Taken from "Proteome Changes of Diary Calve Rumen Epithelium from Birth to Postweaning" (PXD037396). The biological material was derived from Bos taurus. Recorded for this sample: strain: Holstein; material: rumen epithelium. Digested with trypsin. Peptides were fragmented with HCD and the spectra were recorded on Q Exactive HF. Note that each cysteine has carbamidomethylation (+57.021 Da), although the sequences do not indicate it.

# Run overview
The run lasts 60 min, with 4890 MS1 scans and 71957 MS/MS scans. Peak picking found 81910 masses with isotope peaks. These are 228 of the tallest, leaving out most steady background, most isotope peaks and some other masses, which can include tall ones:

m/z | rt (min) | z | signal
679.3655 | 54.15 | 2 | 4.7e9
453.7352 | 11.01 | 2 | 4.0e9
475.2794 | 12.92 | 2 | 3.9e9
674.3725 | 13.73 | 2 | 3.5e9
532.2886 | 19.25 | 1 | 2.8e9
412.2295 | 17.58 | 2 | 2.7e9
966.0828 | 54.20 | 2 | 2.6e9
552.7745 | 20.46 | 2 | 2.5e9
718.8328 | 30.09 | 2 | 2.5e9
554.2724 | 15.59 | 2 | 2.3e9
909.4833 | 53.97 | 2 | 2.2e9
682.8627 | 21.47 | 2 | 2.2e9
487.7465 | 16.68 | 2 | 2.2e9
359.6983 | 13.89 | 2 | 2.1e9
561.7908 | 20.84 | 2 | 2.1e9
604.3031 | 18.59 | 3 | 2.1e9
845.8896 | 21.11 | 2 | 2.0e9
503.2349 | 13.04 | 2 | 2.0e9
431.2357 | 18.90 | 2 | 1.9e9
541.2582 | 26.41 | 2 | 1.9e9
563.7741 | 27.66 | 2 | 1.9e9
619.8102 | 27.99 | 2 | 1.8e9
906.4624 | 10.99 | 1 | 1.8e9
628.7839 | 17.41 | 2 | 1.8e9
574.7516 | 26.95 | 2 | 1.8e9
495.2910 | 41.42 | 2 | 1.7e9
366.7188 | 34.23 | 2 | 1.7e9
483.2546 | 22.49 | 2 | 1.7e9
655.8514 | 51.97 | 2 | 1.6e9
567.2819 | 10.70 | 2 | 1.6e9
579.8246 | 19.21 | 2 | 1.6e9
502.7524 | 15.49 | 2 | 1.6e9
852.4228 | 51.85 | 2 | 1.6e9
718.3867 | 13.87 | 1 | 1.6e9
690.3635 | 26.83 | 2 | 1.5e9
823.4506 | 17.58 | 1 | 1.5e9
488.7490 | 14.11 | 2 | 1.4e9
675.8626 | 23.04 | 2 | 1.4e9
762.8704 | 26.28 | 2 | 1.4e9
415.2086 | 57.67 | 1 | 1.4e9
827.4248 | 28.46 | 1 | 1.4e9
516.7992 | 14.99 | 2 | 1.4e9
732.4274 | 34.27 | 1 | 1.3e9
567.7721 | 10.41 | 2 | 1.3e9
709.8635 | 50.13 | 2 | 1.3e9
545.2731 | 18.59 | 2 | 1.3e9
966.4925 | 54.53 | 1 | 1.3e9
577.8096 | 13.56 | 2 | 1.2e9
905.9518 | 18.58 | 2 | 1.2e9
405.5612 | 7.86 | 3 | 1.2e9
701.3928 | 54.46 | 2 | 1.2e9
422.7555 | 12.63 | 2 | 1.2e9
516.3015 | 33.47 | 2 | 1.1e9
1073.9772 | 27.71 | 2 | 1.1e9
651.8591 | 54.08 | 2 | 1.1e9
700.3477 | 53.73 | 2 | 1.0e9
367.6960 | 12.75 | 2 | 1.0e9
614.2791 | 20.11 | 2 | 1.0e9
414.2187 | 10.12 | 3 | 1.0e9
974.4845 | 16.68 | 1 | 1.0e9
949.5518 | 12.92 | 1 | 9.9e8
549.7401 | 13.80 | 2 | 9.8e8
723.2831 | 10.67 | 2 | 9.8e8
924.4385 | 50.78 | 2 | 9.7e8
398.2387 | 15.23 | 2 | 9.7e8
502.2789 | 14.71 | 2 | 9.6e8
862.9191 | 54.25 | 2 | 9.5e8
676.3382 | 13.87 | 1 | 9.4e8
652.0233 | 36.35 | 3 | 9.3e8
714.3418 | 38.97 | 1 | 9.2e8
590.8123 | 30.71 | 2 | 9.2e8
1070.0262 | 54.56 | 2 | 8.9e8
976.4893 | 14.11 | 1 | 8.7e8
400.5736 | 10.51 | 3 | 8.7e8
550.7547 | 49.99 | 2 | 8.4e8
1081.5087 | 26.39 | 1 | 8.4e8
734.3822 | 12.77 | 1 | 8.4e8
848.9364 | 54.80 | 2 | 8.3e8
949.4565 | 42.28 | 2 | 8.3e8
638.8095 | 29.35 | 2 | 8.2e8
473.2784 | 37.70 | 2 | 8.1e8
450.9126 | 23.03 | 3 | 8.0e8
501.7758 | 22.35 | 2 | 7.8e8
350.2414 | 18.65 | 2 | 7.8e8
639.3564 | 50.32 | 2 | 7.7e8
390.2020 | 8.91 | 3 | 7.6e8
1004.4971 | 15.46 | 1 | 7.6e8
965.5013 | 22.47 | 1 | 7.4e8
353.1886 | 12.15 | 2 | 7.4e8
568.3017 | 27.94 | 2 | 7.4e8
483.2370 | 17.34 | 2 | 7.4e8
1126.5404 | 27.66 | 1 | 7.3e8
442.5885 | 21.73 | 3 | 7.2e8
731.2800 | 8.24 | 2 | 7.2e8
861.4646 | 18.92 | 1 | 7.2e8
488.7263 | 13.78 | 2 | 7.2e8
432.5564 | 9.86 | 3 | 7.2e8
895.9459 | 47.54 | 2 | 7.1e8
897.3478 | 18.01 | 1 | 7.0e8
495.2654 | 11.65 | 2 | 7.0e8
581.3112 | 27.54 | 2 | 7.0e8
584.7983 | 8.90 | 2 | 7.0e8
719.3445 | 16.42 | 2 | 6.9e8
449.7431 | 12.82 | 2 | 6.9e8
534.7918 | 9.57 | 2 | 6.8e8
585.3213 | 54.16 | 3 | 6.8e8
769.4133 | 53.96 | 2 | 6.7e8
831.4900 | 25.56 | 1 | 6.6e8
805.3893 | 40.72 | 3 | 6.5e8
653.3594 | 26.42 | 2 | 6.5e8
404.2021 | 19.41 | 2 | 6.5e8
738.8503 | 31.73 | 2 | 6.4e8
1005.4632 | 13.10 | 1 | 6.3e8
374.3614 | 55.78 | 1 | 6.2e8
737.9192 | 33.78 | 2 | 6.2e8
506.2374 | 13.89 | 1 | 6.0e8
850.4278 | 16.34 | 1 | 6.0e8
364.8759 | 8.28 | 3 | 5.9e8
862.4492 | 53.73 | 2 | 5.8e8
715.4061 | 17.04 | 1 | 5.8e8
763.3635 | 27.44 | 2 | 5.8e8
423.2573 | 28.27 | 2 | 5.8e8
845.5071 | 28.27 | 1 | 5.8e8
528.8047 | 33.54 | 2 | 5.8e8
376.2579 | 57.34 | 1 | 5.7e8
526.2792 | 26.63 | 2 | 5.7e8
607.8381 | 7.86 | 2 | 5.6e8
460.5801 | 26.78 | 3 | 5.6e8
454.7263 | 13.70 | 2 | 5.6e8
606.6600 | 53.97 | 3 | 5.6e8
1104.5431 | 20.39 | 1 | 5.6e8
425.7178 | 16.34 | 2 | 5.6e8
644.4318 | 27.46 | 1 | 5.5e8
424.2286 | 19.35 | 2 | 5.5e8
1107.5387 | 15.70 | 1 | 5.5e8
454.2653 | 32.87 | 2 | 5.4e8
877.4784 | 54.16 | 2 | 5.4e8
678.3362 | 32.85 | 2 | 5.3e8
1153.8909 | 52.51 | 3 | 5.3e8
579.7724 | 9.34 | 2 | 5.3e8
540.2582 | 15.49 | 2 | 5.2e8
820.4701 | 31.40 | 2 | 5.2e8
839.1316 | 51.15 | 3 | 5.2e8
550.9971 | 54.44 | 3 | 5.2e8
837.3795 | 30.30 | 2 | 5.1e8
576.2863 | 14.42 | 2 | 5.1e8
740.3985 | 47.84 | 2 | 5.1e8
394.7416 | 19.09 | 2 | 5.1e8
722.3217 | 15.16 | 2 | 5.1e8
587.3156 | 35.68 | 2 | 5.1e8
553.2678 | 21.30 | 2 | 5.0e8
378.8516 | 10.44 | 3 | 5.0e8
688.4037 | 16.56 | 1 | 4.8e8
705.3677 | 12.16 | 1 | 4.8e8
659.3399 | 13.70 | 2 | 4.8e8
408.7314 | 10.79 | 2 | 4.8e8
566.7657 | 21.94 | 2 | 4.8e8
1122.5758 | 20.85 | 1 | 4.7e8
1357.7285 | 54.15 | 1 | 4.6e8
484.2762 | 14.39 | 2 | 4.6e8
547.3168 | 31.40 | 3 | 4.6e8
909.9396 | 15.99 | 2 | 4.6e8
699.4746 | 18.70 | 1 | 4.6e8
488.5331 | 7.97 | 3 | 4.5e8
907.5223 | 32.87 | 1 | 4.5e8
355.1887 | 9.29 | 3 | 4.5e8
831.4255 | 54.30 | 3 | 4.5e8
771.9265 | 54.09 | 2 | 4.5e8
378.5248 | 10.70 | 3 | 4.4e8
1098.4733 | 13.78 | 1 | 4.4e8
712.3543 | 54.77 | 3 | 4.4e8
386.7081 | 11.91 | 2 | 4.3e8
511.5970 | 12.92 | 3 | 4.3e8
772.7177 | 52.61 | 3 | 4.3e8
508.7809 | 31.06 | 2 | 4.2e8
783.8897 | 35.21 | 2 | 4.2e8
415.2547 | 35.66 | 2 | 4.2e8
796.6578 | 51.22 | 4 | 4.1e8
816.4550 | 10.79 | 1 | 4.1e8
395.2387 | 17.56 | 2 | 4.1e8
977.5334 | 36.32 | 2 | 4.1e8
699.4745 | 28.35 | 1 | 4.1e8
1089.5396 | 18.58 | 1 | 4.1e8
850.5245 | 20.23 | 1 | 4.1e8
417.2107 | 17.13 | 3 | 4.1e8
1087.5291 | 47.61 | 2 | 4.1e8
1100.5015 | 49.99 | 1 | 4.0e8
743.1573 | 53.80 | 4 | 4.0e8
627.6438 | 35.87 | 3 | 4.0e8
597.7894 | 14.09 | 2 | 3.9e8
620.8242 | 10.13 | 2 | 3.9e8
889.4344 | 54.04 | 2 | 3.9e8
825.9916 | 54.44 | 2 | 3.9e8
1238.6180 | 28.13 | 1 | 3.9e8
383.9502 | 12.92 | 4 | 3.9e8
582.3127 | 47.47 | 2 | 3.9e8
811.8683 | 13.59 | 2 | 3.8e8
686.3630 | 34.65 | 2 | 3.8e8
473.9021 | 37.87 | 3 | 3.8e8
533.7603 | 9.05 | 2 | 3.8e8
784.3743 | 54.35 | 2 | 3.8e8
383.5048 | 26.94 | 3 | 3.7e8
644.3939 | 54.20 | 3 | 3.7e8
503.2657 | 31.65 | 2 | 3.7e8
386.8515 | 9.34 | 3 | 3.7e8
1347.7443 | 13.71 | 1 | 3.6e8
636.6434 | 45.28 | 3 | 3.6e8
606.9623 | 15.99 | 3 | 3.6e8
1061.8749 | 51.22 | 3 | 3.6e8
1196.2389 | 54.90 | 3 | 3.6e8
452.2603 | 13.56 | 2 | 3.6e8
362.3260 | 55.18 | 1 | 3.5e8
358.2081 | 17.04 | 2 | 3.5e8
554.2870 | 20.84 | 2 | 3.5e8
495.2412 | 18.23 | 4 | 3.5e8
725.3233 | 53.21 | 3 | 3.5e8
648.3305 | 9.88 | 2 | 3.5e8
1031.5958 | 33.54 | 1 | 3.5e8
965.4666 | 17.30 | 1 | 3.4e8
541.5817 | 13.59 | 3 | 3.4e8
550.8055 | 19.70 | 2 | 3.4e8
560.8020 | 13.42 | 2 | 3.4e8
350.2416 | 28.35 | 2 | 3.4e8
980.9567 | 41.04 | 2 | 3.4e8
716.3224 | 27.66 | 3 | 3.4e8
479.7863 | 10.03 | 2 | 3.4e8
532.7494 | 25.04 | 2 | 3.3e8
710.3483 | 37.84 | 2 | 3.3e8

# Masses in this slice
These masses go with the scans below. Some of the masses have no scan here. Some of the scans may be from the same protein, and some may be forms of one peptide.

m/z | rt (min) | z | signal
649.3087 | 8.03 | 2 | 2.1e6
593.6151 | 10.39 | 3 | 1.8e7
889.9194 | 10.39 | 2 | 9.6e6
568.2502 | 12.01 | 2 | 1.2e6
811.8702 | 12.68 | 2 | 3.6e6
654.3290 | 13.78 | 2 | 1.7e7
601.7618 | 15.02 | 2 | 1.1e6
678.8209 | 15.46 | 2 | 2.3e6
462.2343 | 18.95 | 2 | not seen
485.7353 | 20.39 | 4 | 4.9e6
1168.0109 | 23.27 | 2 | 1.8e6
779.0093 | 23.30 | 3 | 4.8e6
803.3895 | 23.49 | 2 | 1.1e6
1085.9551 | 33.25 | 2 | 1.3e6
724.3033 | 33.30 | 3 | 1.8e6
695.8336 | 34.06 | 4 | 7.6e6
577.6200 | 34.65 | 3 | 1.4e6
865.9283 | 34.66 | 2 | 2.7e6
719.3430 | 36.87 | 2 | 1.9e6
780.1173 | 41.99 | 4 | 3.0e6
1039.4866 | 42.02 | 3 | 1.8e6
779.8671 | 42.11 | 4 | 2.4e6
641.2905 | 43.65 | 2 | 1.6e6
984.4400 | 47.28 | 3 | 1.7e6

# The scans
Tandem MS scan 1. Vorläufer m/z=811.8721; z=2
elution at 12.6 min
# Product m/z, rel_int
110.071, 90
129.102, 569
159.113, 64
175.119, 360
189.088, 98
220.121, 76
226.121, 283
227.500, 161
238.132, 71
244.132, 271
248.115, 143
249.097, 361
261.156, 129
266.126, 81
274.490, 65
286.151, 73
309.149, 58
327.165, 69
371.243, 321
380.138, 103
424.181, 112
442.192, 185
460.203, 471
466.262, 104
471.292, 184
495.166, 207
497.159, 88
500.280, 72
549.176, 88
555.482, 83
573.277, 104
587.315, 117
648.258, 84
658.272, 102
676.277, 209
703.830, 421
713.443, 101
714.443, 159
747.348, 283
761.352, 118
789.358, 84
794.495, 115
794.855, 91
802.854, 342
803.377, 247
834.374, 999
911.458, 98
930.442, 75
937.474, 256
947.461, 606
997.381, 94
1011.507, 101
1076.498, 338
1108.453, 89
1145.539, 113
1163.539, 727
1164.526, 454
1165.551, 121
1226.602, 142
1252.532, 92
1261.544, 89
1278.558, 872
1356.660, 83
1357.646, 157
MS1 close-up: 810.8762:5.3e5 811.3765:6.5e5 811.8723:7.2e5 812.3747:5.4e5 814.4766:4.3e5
Match: TDKDSEISCSEPVR
How sure: 0.99
Source protein: Epithelial cell adhesion molecule (EPCAM, Q3T0L5)
Annotated peaks:
* 175.119 = y1 +R
* 371.243 = y3 +PV
* 500.280 = y4 +E
* 587.315 = y5 +S
* 747.348 = y6 +C
* 834.374 = y7 +S
* 947.461 = y8 +I
* 1076.498 = y9 +E
* 1163.539 = y10 +S
* 1278.558 = y11 +D
* 703.830 = y12^2 +K
* 761.352 = y13^2 +D
* 460.203 = b4
* 676.277 = b6 +SE
* 789.358 = b7 +I
* 930.442 = y8-NH3
* 1145.539 = y10-H2O
* 1261.544 = y11-NH3
* 327.165 = b3-H2O
* 442.192 = b4-H2O
* 658.272 = b6-H2O
* 189.088 = a2
* 802.854 = p-H2O^2

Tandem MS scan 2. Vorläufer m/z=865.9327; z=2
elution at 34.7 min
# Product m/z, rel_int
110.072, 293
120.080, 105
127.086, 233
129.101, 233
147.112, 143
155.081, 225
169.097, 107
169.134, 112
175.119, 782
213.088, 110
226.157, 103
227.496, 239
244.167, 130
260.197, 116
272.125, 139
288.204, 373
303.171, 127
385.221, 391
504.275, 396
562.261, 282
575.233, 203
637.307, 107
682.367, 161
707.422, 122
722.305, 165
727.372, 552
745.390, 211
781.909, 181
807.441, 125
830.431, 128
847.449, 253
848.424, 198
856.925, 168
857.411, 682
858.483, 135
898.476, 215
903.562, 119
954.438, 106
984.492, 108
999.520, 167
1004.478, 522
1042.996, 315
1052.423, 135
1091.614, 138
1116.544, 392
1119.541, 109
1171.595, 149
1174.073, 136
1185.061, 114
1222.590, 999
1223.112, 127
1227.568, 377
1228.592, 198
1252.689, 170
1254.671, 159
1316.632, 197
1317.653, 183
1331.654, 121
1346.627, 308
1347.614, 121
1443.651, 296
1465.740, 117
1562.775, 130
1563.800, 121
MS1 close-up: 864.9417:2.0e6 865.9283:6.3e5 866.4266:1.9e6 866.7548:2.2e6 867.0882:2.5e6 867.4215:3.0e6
Match: RLDQVDWAQDSELR
How sure: 0.90
Source protein: Tankyrase 1 binding protein 1 (TNKS1BP1, A0A3Q1N4H7)
Annotated peaks:
* 175.119 = y1 +R
* 288.204 = y2 +L
* 504.275 = y4 +SE
* 1004.478 = y8
* 1346.627 = y11 +QVD
* 385.221 = b3 +RLD
* 727.372 = b6 +QVD
* 984.492 = b8 +WA
* 1227.568 = b10 +QD
* 1443.651 = b12 +SE
* 856.925 = p-H2O^2
* 857.411 = p-NH3^2

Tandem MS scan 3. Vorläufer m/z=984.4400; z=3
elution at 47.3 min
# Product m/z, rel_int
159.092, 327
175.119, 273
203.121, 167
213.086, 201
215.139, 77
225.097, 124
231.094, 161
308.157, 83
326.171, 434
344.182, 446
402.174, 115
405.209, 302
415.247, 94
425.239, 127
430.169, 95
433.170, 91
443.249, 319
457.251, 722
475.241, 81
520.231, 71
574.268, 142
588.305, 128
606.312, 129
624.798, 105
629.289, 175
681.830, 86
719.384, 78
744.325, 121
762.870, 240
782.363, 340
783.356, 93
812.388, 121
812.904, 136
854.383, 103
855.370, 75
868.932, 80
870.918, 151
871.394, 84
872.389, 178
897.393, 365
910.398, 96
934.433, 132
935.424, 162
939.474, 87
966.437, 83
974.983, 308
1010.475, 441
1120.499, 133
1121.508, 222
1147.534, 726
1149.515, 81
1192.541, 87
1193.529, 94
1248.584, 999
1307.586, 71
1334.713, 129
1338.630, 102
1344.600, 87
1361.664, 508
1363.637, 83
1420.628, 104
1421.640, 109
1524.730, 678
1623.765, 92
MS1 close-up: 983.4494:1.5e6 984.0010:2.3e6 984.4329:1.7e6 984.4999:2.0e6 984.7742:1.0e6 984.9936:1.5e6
Match: DAGWPETTEAGSVFSASGSQLQDGDPGQR with an M+1 precursor
How sure: 0.90
Source protein: Tankyrase 1 binding protein 1 (TNKS1BP1, A0A3Q1N4H7)
Annotated peaks:
* 175.119 = y1 +R
* 457.251 = y4 +PGQ
* 629.289 = y6 +GD
* 744.325 = y7 +D
* 872.389 = y8 +Q
* 1344.600 = y13
* 430.169 = b4
* 854.383 = y8-H2O
* 855.370 = y8-NH3
* 402.174 = a4
* 159.092 = Imm-W

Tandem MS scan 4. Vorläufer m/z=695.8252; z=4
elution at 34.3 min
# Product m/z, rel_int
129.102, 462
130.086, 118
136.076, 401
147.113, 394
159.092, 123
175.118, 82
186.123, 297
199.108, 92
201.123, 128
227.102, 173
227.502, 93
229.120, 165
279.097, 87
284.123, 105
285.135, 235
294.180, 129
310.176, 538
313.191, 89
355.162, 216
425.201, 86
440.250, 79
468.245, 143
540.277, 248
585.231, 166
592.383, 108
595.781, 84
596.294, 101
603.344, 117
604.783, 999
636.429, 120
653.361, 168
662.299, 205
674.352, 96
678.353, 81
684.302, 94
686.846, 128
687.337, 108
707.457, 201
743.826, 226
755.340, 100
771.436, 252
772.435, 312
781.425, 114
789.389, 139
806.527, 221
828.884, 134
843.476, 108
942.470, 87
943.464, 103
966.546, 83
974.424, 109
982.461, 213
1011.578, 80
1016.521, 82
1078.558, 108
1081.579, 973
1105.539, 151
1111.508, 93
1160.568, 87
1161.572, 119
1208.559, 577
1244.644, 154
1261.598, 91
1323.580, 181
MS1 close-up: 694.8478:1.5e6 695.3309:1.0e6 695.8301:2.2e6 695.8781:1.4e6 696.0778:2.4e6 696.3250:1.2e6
Match: GKPEGAIQNNDGLYDPECDDKGLFK
How sure: 0.99
Source protein: Epithelial cell adhesion molecule (EPCAM, Q3T0L5)
Annotated peaks:
* 147.113 = y1 +K
* 294.180 = y2 +F
* 592.383 = y5 +KGL
* 982.461 = y8 +CDD
* 1111.508 = y9 +E
* 1208.559 = y10 +P
* 604.783 = y10^2
* 1323.580 = y11 +D
* 662.299 = y11^2
* 743.826 = y12^2 +Y
* 828.884 = y14^2 +GL
* 186.123 = b2 +GK
* 540.277 = b6
* 653.361 = b7 +I
* 781.425 = b8 +Q
* 129.102 = y1-H2O
* 130.086 = y1-NH3
* 595.781 = y10-H2O^2
* 284.123 = int. PEG
* 355.162 = int. PEGA
* 468.245 = int. PEGAI
* 136.076 = Imm-Y

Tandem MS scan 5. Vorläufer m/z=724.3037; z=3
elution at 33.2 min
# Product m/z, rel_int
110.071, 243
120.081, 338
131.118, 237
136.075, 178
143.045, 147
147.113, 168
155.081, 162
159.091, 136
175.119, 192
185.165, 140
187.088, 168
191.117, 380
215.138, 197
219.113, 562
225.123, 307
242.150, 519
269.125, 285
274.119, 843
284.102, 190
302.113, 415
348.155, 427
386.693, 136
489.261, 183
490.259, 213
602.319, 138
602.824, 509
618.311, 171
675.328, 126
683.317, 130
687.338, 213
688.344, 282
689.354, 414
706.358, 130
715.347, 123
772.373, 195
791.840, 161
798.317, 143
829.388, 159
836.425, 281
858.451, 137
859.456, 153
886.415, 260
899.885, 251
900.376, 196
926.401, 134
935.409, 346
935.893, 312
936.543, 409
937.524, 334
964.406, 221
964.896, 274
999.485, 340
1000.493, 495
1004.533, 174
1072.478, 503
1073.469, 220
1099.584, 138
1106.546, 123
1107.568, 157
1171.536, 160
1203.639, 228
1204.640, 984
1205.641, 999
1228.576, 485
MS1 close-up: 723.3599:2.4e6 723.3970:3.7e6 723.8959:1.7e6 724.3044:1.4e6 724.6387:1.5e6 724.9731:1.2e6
Match: DWASECGHGVGEGGPGEWAGR
How sure: 0.99
Source protein: Tankyrase 1 binding protein 1 (TNKS1BP1, A0A3Q1N4H7)
Annotated peaks:
* 175.119 = y1 +R
* 489.261 = y4 +WAG
* 618.311 = y5 +E
* 675.328 = y6 +G
* 772.373 = y7 +P
* 386.693 = y7^2
* 829.388 = y8 +G
* 886.415 = y9 +G
* 1072.478 = y11 +GE
* 1171.536 = y12 +V
* 1228.576 = y13 +G
* 683.317 = y14^2 +H
* 791.840 = y16^2 +CG
* 899.885 = y18^2 +SE
* 935.409 = y19^2 +A
* 302.113 = b2 +DW
* 926.401 = y19-H2O^2
* 284.102 = b2-H2O
* 274.119 = a2
* 269.125 = int. GGPG
* 110.071 = Imm-H
* 159.091 = Imm-W
Another precursor seems to contribute: FAEVYFAQSQQK, charge 2, m/z 723.35; its peaks: y1 147.113, b2 219.113, b3 348.155, y4 490.259, y6 689.354, y7 836.425, y8 999.485

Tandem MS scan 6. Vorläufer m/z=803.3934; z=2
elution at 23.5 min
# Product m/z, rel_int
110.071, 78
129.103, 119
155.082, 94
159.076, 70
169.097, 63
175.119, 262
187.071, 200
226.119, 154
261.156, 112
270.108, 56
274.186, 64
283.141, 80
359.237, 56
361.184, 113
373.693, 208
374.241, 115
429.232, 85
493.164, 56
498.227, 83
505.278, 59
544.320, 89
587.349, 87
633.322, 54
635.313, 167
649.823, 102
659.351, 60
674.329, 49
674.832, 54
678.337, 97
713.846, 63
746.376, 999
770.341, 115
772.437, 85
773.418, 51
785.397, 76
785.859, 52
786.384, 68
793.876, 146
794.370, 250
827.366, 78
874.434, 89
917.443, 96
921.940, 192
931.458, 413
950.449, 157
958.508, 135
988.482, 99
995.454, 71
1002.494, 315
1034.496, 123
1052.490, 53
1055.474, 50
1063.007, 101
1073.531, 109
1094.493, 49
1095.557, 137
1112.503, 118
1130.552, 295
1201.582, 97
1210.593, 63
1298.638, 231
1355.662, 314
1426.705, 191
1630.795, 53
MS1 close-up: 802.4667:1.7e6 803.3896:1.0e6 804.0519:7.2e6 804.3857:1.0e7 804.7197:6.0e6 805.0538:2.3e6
Match: KMNMLAGPQPYGGNK
How sure: 0.90
Source protein: Tankyrase 1 binding protein 1 (TNKS1BP1, A0A3Q1N4H7)
Annotated peaks:
* 261.156 = y2 +NK
* 635.313 = y6
* 917.443 = y9 +GPQ
* 988.482 = y10 +A
* 746.376 = b7
* 373.693 = b7^2
* 129.103 = y1-H2O

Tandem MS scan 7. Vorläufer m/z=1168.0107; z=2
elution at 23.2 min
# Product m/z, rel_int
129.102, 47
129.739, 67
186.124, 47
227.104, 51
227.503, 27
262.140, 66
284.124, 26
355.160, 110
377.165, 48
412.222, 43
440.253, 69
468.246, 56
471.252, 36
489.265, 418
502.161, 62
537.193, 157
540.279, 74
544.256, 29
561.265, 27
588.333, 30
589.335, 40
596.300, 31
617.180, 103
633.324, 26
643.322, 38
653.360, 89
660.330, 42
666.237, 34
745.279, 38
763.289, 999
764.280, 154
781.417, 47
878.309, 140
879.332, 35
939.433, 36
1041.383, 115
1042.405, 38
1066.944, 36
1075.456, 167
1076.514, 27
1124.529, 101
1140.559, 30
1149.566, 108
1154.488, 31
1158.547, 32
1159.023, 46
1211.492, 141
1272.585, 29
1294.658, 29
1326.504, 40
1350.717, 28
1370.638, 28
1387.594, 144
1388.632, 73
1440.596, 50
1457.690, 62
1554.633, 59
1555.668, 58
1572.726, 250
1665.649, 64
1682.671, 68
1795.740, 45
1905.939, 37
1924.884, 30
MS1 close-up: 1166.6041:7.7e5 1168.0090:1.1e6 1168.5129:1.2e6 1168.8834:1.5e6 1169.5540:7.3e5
Compared with scan 4, the neutral mass is about 445.26 Da lighter. Shared peaks include that scan's b2, b6, b7 and b8. Shifted by that mass: that scan's y8 to 537.193 (y4 here), y9 to 666.237 (y5 here), y10 to 763.289 (y6 here), y11 to 878.309 (y7 here).
Match: GKPEGAIQNNDGLYDPECDDK
How sure: 0.99
Source protein: Epithelial cell adhesion molecule (EPCAM, Q3T0L5)
Annotated peaks:
* 262.140 = y2 +DK
* 377.165 = y3 +D
* 537.193 = y4 +C
* 666.237 = y5 +E
* 763.289 = y6 +P
* 878.309 = y7 +D
* 1041.383 = y8 +Y
* 1154.488 = y9 +L
* 1211.492 = y10 +G
* 1326.504 = y11 +D
* 1682.671 = y14 +QNN
* 1795.740 = y15 +I
* 1075.456 = y19^2
* 186.124 = b2 +GK
* 412.222 = b4 +PE
* 540.279 = b6 +GA
* 653.360 = b7 +I
* 781.417 = b8 +Q
* 1124.529 = b11 +NND
* 1294.658 = b13 +GL
* 1457.690 = b14 +Y
* 1572.726 = b15 +D
* 129.102 = y1-H2O
* 745.279 = y6-H2O
* 1665.649 = y14-NH3
* 1066.944 = y19-NH3^2
* 1159.023 = p-H2O^2
* 227.104 = int. PE
* 284.124 = int. PEG
* 355.160 = int. PEGA
* 468.246 = int. PEGAI
* 502.161 = int. DPEC
* 596.300 = int. PEGAIQ

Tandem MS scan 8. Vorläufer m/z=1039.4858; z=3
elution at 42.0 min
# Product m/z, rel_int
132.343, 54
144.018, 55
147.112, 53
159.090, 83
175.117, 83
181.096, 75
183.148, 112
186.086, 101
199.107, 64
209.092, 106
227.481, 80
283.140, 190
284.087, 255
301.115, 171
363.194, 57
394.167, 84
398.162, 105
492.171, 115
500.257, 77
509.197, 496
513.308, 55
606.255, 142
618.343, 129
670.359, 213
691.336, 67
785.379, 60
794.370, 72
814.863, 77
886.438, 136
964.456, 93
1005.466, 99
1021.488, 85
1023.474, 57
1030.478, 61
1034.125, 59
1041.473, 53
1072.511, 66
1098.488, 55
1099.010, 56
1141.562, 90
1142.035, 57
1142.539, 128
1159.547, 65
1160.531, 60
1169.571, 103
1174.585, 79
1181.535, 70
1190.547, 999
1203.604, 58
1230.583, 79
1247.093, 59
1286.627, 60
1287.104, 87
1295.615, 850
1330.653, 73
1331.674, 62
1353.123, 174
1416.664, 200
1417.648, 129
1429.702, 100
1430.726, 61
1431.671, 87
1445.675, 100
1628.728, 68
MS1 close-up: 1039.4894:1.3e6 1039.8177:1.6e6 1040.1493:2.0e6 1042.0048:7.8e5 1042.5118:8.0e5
Match: EPGQDPLPSWRPQPDGEASWTDAVHSTR
How sure: 0.99
Source protein: Tankyrase 1 binding protein 1 (TNKS1BP1, A0A3Q1N4H7)
Annotated peaks:
* 175.117 = y1 +R
* 363.194 = y3 +ST
* 500.257 = y4 +H
* 670.359 = y6 +AV
* 785.379 = y7 +D
* 886.438 = y8 +T
* 1072.511 = y9 +W
* 1159.547 = y10 +S
* 1230.583 = y11 +A
* 1416.664 = y13 +GE
* 1628.728 = y15 +PD
* 814.863 = y15^2
* 1005.466 = y18^2 +RPQ
* 1098.488 = y19^2 +W
* 1142.035 = y20^2 +S
* 1190.547 = y21^2 +P
* 1247.093 = y22^2 +L
* 1295.615 = y23^2 +P
* 1353.123 = y24^2 +D
* 1445.675 = y26^2 +GQ
* 1142.539 = y10-NH3
* 1181.535 = y21-H2O^2
* 1286.627 = y23-H2O^2
* 1287.104 = y23-NH3^2
* 209.092 = b2-H2O
* 394.167 = b4-H2O
* 509.197 = b5-H2O
* 606.255 = b6-H2O
* 199.107 = a2
* 186.086 = int. GQ
* 283.140 = int. PGQ
* 301.115 = int. GQD
* 398.162 = int. PGQD
* 159.090 = Imm-W

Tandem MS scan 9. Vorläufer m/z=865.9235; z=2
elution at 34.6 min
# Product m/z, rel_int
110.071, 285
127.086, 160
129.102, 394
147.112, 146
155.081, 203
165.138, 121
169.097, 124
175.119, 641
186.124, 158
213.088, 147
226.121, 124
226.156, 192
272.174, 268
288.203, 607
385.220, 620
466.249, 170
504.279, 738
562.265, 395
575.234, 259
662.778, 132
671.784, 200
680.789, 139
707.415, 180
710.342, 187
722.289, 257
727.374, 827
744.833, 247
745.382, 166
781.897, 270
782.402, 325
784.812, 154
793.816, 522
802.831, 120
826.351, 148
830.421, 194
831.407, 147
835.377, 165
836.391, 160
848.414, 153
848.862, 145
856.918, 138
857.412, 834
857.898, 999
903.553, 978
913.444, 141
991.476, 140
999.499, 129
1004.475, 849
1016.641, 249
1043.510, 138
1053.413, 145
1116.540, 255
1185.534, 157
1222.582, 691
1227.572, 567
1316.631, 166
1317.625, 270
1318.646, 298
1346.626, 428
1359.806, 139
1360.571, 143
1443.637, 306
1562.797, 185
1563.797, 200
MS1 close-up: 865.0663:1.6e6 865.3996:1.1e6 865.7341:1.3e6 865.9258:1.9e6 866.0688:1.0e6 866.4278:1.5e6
The same precursor as scan 2 and at about the same time. Shared peaks include scan 2's b6, b10, b12, y1, y2, y4, y8 and y11.
Match: RLDQVDWAQDSELR
How sure: 0.90
Source protein: Tankyrase 1 binding protein 1 (TNKS1BP1, A0A3Q1N4H7)
Annotated peaks:
* 175.119 = y1 +R
* 288.203 = y2 +L
* 504.279 = y4 +SE
* 1004.475 = y8
* 1346.626 = y11 +QVD
* 385.220 = b3 +RLD
* 727.374 = b6 +QVD
* 913.444 = b7 +W
* 1227.572 = b10 +AQD
* 1443.637 = b12 +SE
* 710.342 = b6-NH3
* 856.918 = p-H2O^2
* 857.412 = p-NH3^2

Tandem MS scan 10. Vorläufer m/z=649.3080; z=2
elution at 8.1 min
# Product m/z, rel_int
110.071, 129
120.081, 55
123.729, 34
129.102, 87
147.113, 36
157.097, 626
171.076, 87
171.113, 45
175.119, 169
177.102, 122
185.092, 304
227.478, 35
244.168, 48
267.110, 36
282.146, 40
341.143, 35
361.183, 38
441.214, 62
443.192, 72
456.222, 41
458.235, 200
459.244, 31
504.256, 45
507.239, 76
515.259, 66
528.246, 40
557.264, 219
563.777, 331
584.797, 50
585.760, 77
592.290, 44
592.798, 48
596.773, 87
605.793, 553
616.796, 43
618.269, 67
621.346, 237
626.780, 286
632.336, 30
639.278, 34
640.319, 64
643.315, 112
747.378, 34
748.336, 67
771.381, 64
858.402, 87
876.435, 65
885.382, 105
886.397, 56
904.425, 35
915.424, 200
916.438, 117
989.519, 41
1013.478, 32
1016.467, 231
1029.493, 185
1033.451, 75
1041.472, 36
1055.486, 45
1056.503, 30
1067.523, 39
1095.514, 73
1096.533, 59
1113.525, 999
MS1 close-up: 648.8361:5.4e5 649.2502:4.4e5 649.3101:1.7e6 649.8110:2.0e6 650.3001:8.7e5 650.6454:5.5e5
Match: SPPTGSQGQPGER
How sure: 0.99
Source protein: Tankyrase 1 binding protein 1 (TNKS1BP1, A0A3Q1N4H7)
Annotated peaks:
* 175.119 = y1 +R
* 361.183 = y3 +GE
* 458.235 = y4 +P
* 643.315 = y6 +GQ
* 771.381 = y7 +Q
* 858.402 = y8 +S
* 915.424 = y9 +G
* 1016.467 = y10 +T
* 1113.525 = y11 +P
* 557.264 = y11^2
* 605.793 = y12^2 +P
* 185.092 = b2 +SP
* 282.146 = b3 +P
* 441.214 = y4-NH3
* 1095.514 = y11-H2O
* 157.097 = a2

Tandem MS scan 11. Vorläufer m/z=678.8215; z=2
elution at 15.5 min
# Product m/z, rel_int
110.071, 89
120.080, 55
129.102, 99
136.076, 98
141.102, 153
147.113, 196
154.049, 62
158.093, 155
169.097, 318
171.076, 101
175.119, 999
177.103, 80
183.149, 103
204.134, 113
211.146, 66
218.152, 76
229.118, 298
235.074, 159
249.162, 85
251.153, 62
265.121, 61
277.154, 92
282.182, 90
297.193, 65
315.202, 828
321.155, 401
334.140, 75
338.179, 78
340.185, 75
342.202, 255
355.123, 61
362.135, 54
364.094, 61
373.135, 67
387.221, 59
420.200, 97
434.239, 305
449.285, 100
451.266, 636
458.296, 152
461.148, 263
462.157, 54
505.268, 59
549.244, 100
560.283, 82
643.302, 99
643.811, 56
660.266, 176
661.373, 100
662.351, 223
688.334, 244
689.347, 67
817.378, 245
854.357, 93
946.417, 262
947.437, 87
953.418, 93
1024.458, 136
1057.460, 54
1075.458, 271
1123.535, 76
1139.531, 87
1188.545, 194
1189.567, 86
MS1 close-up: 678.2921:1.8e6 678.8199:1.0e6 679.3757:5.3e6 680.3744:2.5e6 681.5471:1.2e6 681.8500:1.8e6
Match: APLEEEGAAAGADR
How sure: 0.99
Source protein: Tankyrase 1 binding protein 1 (TNKS1BP1, A0A3Q1N4H7)
Annotated peaks:
* 175.119 = y1 +R
* 560.283 = y6
* 688.334 = y8 +GA
* 817.378 = y9 +E
* 946.417 = y10 +E
* 1075.458 = y11 +E
* 1188.545 = y12 +L
* 643.302 = y13^2 +P
* 169.097 = b2 +AP
* 282.182 = b3 +L
* 158.093 = y1-NH3
* 1057.460 = y11-H2O
* 141.102 = a2
* 340.185 = int. PLE

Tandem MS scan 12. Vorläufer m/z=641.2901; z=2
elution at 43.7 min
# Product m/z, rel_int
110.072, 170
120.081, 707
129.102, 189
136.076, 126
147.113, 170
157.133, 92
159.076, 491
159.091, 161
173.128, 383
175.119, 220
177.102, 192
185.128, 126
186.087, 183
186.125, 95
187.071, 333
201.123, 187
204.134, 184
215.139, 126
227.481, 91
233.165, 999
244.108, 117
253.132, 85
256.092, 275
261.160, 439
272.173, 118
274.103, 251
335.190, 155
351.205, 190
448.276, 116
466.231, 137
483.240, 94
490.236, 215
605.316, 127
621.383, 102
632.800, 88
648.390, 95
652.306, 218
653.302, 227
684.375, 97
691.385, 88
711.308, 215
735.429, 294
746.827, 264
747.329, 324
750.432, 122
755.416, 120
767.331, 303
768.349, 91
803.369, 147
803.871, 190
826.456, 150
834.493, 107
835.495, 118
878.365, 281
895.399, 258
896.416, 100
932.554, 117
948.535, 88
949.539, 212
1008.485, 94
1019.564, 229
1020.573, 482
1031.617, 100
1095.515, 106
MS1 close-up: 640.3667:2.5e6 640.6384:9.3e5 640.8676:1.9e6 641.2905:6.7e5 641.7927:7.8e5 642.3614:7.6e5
Match: DASLQDWDFGK
How sure: 0.99
Source protein: Tankyrase 1 binding protein 1 (TNKS1BP1, A0A3Q1N4H7)
Annotated peaks:
* 147.113 = y1 +K
* 204.134 = y2 +G
* 351.205 = y3 +F
* 466.231 = y4 +D
* 652.306 = y5 +W
* 767.331 = y6 +D
* 895.399 = y7 +Q
* 1008.485 = y8 +L
* 1095.515 = y9 +S
* 187.071 = b2 +DA
* 274.103 = b3 +S
* 129.102 = y1-H2O
* 186.125 = y2-H2O
* 878.365 = y7-NH3
* 256.092 = b3-H2O
* 159.076 = a2
* 120.081 = Imm-F
* 159.091 = Imm-W
Another precursor seems to contribute: FLANVSTVLTSK, charge 2, m/z 640.37; its peaks: b2 261.160, y3 335.190, y4 448.276, y6 648.390, y7 735.429, y8 834.493, y9 948.535

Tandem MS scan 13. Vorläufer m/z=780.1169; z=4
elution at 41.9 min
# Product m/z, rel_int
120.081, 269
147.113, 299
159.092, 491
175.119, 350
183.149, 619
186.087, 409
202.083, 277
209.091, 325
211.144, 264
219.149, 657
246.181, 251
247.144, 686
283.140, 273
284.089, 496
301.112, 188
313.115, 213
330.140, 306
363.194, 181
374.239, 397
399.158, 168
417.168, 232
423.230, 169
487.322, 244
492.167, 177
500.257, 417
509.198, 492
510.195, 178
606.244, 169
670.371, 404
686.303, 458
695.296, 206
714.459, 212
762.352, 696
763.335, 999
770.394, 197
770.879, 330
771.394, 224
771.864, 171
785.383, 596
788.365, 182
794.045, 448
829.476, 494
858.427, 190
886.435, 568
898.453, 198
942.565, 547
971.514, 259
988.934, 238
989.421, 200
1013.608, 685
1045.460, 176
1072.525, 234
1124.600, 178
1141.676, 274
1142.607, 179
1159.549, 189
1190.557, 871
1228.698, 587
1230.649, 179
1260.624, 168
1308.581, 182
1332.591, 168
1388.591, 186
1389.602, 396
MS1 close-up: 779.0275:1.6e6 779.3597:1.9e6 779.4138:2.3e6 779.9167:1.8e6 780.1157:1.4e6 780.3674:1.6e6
Match: EPGQDPLPSWRPQPDGEASWTDAVHSTR with an M+1 precursor
How sure: 0.90
Source protein: Tankyrase 1 binding protein 1 (TNKS1BP1, A0A3Q1N4H7)
Annotated peaks:
* 175.119 = y1 +R
* 363.194 = y3 +ST
* 500.257 = y4 +H
* 670.371 = y6 +AV
* 785.383 = y7 +D
* 886.435 = y8 +T
* 1072.525 = y9 +W
* 1159.549 = y10 +S
* 1190.557 = y21^2
* 794.045 = y21^3
* 209.091 = b2-H2O
* 509.198 = b5-H2O
* 606.244 = b6-H2O
* 283.140 = int. PGQ
* 301.112 = int. GQD
* 159.092 = Imm-W

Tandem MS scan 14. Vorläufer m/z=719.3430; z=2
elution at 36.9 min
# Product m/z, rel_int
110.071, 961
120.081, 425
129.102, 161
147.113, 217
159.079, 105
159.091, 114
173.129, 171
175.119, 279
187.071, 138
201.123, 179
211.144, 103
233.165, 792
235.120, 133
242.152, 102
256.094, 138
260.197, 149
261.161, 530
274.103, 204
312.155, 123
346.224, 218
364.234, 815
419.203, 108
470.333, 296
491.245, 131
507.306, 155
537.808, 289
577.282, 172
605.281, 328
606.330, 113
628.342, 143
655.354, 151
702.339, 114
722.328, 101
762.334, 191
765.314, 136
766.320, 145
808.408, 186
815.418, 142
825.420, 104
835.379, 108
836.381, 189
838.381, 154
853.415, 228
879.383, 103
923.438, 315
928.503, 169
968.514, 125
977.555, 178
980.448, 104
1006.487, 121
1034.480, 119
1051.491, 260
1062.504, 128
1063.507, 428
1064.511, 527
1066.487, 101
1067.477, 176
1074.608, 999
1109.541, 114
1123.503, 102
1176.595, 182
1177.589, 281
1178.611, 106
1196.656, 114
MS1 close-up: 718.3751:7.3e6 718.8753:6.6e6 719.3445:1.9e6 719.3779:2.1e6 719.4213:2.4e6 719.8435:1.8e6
Compared with scan 12, the neutral mass is about 156.11 Da heavier. Recurring here: scan 12's b2 and b3. Shifted by that mass: that scan's y3 to 507.306 (y4 here), y5 to 808.408 (y6 here), y6 to 923.438 (y7 here), y7 to 1051.491 (y8 here).
Match: DASLQDWDFGKR
How sure: 0.99
Source protein: Tankyrase 1 binding protein 1 (TNKS1BP1, A0A3Q1N4H7)
Annotated peaks:
* 175.119 = y1 +R
* 507.306 = y4 +FGK
* 808.408 = y6 +WD
* 923.438 = y7 +D
* 1051.491 = y8 +Q
* 187.071 = b2 +DA
* 274.103 = b3 +S
* 1034.480 = y8-NH3
* 256.094 = b3-H2O
* 159.079 = a2
* 120.081 = Imm-F
* 159.091 = Imm-W

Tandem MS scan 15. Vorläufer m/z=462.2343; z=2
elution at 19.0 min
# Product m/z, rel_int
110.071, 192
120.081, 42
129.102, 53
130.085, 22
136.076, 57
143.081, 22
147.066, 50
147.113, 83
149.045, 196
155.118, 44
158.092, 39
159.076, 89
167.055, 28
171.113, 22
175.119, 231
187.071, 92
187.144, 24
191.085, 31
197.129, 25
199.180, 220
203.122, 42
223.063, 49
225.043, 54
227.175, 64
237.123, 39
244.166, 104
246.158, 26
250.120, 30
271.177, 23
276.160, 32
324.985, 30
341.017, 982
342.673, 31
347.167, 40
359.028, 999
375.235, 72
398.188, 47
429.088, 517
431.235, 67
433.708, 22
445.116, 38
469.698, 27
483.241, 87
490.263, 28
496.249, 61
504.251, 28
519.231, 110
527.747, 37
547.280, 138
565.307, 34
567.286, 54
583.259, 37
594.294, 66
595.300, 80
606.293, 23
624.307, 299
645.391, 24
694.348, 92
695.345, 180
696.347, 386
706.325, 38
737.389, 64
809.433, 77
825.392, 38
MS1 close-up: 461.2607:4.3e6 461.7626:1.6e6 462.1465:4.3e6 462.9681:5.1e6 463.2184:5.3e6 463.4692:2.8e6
Match: DALGAYASR
How sure: 0.90
Source protein: Tankyrase 1 binding protein 1 (TNKS1BP1, A0A3Q1N4H7)
Annotated peaks:
* 175.119 = y1 +R
* 496.249 = y4 +YAS
* 567.286 = y5 +A
* 624.307 = y6 +G
* 737.389 = y7 +L
* 187.071 = b2 +DA
* 158.092 = y1-NH3
* 606.293 = y6-H2O
* 159.076 = a2
* 136.076 = Imm-Y

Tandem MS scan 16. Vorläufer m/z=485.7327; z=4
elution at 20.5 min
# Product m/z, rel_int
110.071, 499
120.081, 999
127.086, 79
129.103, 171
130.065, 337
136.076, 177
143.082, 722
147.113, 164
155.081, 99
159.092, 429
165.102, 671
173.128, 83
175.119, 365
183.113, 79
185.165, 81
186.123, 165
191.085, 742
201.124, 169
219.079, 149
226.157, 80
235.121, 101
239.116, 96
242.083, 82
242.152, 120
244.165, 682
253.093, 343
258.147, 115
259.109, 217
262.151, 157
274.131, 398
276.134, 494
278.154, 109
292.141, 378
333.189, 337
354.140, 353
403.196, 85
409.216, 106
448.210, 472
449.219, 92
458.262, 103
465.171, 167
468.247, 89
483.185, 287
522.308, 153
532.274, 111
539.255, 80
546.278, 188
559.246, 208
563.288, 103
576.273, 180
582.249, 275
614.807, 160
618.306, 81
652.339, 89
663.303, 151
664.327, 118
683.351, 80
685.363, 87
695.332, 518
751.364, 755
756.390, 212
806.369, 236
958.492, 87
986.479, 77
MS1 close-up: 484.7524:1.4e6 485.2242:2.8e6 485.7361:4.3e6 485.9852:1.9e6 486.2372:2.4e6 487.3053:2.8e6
Match: GPHPGGFRPSTWSQDASR
How sure: 0.99
Source protein: Tankyrase 1 binding protein 1 (TNKS1BP1, A0A3Q1N4H7)
Annotated peaks:
* 175.119 = y1 +R
* 262.151 = y2 +S
* 333.189 = y3 +A
* 448.210 = y4 +D
* 576.273 = y5 +Q
* 663.303 = y6 +S
* 155.081 = b2 +GP
* 292.141 = b3 +H
* 546.278 = b11^2
* 559.246 = y5-NH3
* 274.131 = b3-H2O
* 127.086 = a2
* 110.071 = Imm-H
* 120.081 = Imm-F
* 159.092 = Imm-W

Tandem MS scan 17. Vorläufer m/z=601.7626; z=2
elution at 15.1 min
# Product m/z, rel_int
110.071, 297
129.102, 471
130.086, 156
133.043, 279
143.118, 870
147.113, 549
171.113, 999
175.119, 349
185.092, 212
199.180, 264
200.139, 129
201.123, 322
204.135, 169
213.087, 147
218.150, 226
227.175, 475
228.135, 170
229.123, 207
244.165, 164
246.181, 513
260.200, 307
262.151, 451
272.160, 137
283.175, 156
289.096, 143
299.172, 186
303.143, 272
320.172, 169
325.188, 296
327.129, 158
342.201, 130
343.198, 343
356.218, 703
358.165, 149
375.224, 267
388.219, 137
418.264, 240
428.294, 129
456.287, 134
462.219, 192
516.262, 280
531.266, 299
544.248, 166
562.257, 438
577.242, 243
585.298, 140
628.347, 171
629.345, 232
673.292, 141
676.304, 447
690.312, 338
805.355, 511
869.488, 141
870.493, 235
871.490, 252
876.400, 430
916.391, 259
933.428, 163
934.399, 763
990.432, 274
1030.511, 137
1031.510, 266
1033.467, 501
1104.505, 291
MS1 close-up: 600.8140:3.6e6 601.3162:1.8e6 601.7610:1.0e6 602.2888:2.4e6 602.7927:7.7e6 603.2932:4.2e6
Match: DPGGWQGGADSR
How sure: 0.99
Source protein: Tankyrase 1 binding protein 1 (TNKS1BP1, A0A3Q1N4H7)
Annotated peaks:
* 175.119 = y1 +R
* 262.151 = y2 +S
* 562.257 = y6
* 690.312 = y7 +Q
* 876.400 = y8 +W
* 990.432 = y10 +GG
* 544.248 = y11^2 +P
* 213.087 = b2 +DP
* 327.129 = b4 +GG
* 673.292 = y7-NH3
* 916.391 = y9-NH3
* 185.092 = a2
Another precursor seems to contribute: VAVEEVDEEGK, charge 2, m/z 602.29; its peaks: y1 147.113, b2 171.113, y2 204.135, y4 462.219, y5 577.242, y7 805.355, y8 934.399, y9 1033.467, y10 1104.505

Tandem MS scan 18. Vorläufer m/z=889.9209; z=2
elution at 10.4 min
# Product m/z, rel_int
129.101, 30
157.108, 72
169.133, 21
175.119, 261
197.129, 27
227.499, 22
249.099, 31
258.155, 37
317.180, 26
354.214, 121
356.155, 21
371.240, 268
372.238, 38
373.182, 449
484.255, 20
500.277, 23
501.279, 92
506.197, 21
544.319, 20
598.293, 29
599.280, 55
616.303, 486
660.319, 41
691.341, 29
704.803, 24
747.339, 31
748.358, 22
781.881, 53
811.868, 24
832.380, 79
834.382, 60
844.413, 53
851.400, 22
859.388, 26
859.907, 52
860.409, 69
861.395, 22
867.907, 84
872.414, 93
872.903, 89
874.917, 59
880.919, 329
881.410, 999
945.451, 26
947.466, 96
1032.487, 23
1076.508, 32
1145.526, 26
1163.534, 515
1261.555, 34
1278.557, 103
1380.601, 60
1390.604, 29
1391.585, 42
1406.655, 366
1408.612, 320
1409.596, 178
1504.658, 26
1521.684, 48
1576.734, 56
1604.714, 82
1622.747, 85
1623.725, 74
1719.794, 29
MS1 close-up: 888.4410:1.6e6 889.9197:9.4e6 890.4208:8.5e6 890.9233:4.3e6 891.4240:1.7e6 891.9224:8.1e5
Relative to scan 1, the neutral mass is about 156.10 Da heavier. The peaks in common include scan 1's y3, y4, y6, y7, y8, y9, y10 and y11. Moved by the same mass: that scan's b4 to 616.303 (b5 here), b6 to 832.380 (b7 here), b7 to 945.451 (b8 here).
Match: RTDKDSEISCSEPVR
How sure: 0.99
Source protein: Epithelial cell adhesion molecule (EPCAM, Q3T0L5)
Annotated peaks:
* 175.119 = y1 +R
* 371.240 = y3 +PV
* 500.277 = y4 +E
* 747.339 = y6 +CS
* 834.382 = y7 +S
* 947.466 = y8 +I
* 1076.508 = y9 +E
* 1163.534 = y10 +S
* 1278.557 = y11 +D
* 1406.655 = y12 +K
* 1521.684 = y13 +D
* 1622.747 = y14 +T
* 811.868 = y14^2
* 258.155 = b2 +RT
* 373.182 = b3 +D
* 501.279 = b4 +K
* 616.303 = b5 +D
* 832.380 = b7 +SE
* 945.451 = b8 +I
* 1032.487 = b9 +S
* 1408.612 = b12 +CSE
* 704.803 = b12^2
* 1604.714 = b14 +PV
* 157.108 = y1-H2O
* 354.214 = y3-NH3
* 1145.526 = y10-H2O
* 1504.658 = y13-NH3
* 356.155 = b3-NH3
* 484.255 = b4-NH3
* 598.293 = b5-H2O
* 599.280 = b5-NH3
* 1261.555 = b11-H2O
* 1390.604 = b12-H2O
* 1391.585 = b12-NH3
* 1380.601 = a12
* 1576.734 = a14
* 880.919 = p-H2O^2
* 881.410 = p-NH3^2
* 169.133 = int. PV-CO
* 197.129 = int. PV

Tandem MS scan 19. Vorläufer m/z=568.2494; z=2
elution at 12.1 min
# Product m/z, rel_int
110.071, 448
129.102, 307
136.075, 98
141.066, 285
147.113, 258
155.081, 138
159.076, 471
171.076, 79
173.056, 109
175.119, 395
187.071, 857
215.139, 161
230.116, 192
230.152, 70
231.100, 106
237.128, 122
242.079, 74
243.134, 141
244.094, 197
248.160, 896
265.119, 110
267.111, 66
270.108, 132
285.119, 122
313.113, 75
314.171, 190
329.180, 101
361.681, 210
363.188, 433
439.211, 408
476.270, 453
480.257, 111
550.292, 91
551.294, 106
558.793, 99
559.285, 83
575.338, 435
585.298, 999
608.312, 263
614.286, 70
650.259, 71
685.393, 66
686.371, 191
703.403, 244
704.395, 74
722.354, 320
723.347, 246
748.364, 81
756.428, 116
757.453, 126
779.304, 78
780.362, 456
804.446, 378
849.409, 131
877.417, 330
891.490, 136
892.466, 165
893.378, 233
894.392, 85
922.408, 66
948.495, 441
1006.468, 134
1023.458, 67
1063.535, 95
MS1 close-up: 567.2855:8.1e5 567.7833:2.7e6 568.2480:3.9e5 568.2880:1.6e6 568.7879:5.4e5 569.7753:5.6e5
Match: EEPGDGAAYAR
How sure: 0.90
Source protein: Tankyrase 1 binding protein 1 (TNKS1BP1, A0A3Q1N4H7)
Annotated peaks:
* 175.119 = y1 +R
* 480.257 = y4 +AYA
* 551.294 = y5 +A
* 608.312 = y6 +G
* 723.347 = y7 +D
* 780.362 = y8 +G
* 877.417 = y9 +P
* 439.211 = y9^2
* 1006.468 = y10 +E
* 231.100 = a2
* 136.075 = Imm-Y

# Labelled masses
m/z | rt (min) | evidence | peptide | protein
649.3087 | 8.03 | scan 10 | SPPTGSQGQPGER | TNKS1BP1
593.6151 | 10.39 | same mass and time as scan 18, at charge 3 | RTDKDSEISCSEPVR | EPCAM
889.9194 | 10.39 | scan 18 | RTDKDSEISCSEPVR | EPCAM
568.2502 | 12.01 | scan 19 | EEPGDGAAYAR | TNKS1BP1
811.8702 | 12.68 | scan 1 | TDKDSEISCSEPVR | EPCAM
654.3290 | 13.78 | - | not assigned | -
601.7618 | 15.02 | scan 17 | DPGGWQGGADSR | TNKS1BP1
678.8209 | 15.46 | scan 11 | APLEEEGAAAGADR | TNKS1BP1
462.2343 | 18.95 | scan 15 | DALGAYASR | TNKS1BP1
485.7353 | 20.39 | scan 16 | GPHPGGFRPSTWSQDASR | TNKS1BP1
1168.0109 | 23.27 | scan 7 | GKPEGAIQNNDGLYDPECDDK | EPCAM
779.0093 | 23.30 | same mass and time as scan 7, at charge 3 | GKPEGAIQNNDGLYDPECDDK | EPCAM
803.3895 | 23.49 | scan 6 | KMNMLAGPQPYGGNK | TNKS1BP1
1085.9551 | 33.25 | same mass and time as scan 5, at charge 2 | DWASECGHGVGEGGPGEWAGR | TNKS1BP1
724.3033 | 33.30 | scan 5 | DWASECGHGVGEGGPGEWAGR | TNKS1BP1
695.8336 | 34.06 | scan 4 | GKPEGAIQNNDGLYDPECDDKGLFK | EPCAM
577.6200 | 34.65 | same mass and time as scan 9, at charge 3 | RLDQVDWAQDSELR | TNKS1BP1
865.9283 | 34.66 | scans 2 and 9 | RLDQVDWAQDSELR | TNKS1BP1
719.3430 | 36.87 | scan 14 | DASLQDWDFGKR | TNKS1BP1
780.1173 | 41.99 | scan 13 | EPGQDPLPSWRPQPDGEASWTDAVHSTR with an M+1 precursor | TNKS1BP1
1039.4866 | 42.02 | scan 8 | EPGQDPLPSWRPQPDGEASWTDAVHSTR | TNKS1BP1
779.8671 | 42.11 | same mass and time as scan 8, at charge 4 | EPGQDPLPSWRPQPDGEASWTDAVHSTR | TNKS1BP1
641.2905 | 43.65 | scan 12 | DASLQDWDFGK | TNKS1BP1
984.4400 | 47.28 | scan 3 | DAGWPETTEAGSVFSASGSQLQDGDPGQR with an M+1 precursor | TNKS1BP1

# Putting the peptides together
- Scans 1, 4, 7 and 18: 4 peptides of Epithelial cell adhesion molecule (EPCAM, Q3T0L5). These scans cover residues 82-106 and 126-140 of its 314 residues.
- Scans 2, 3, 5, 6, 8, 9, 10, 11, 12, 13, 14, 15, 16, 17 and 19: 13 peptides of Tankyrase 1 binding protein 1 (TNKS1BP1, A0A3Q1N4H7). These scans cover residues 80-94, 566-576, 842-859, 878-898, 1002-1022, 1112-1152, 1398-1411, 1504-1516, 1537-1550 and 1555-1582 of its 1774 residues.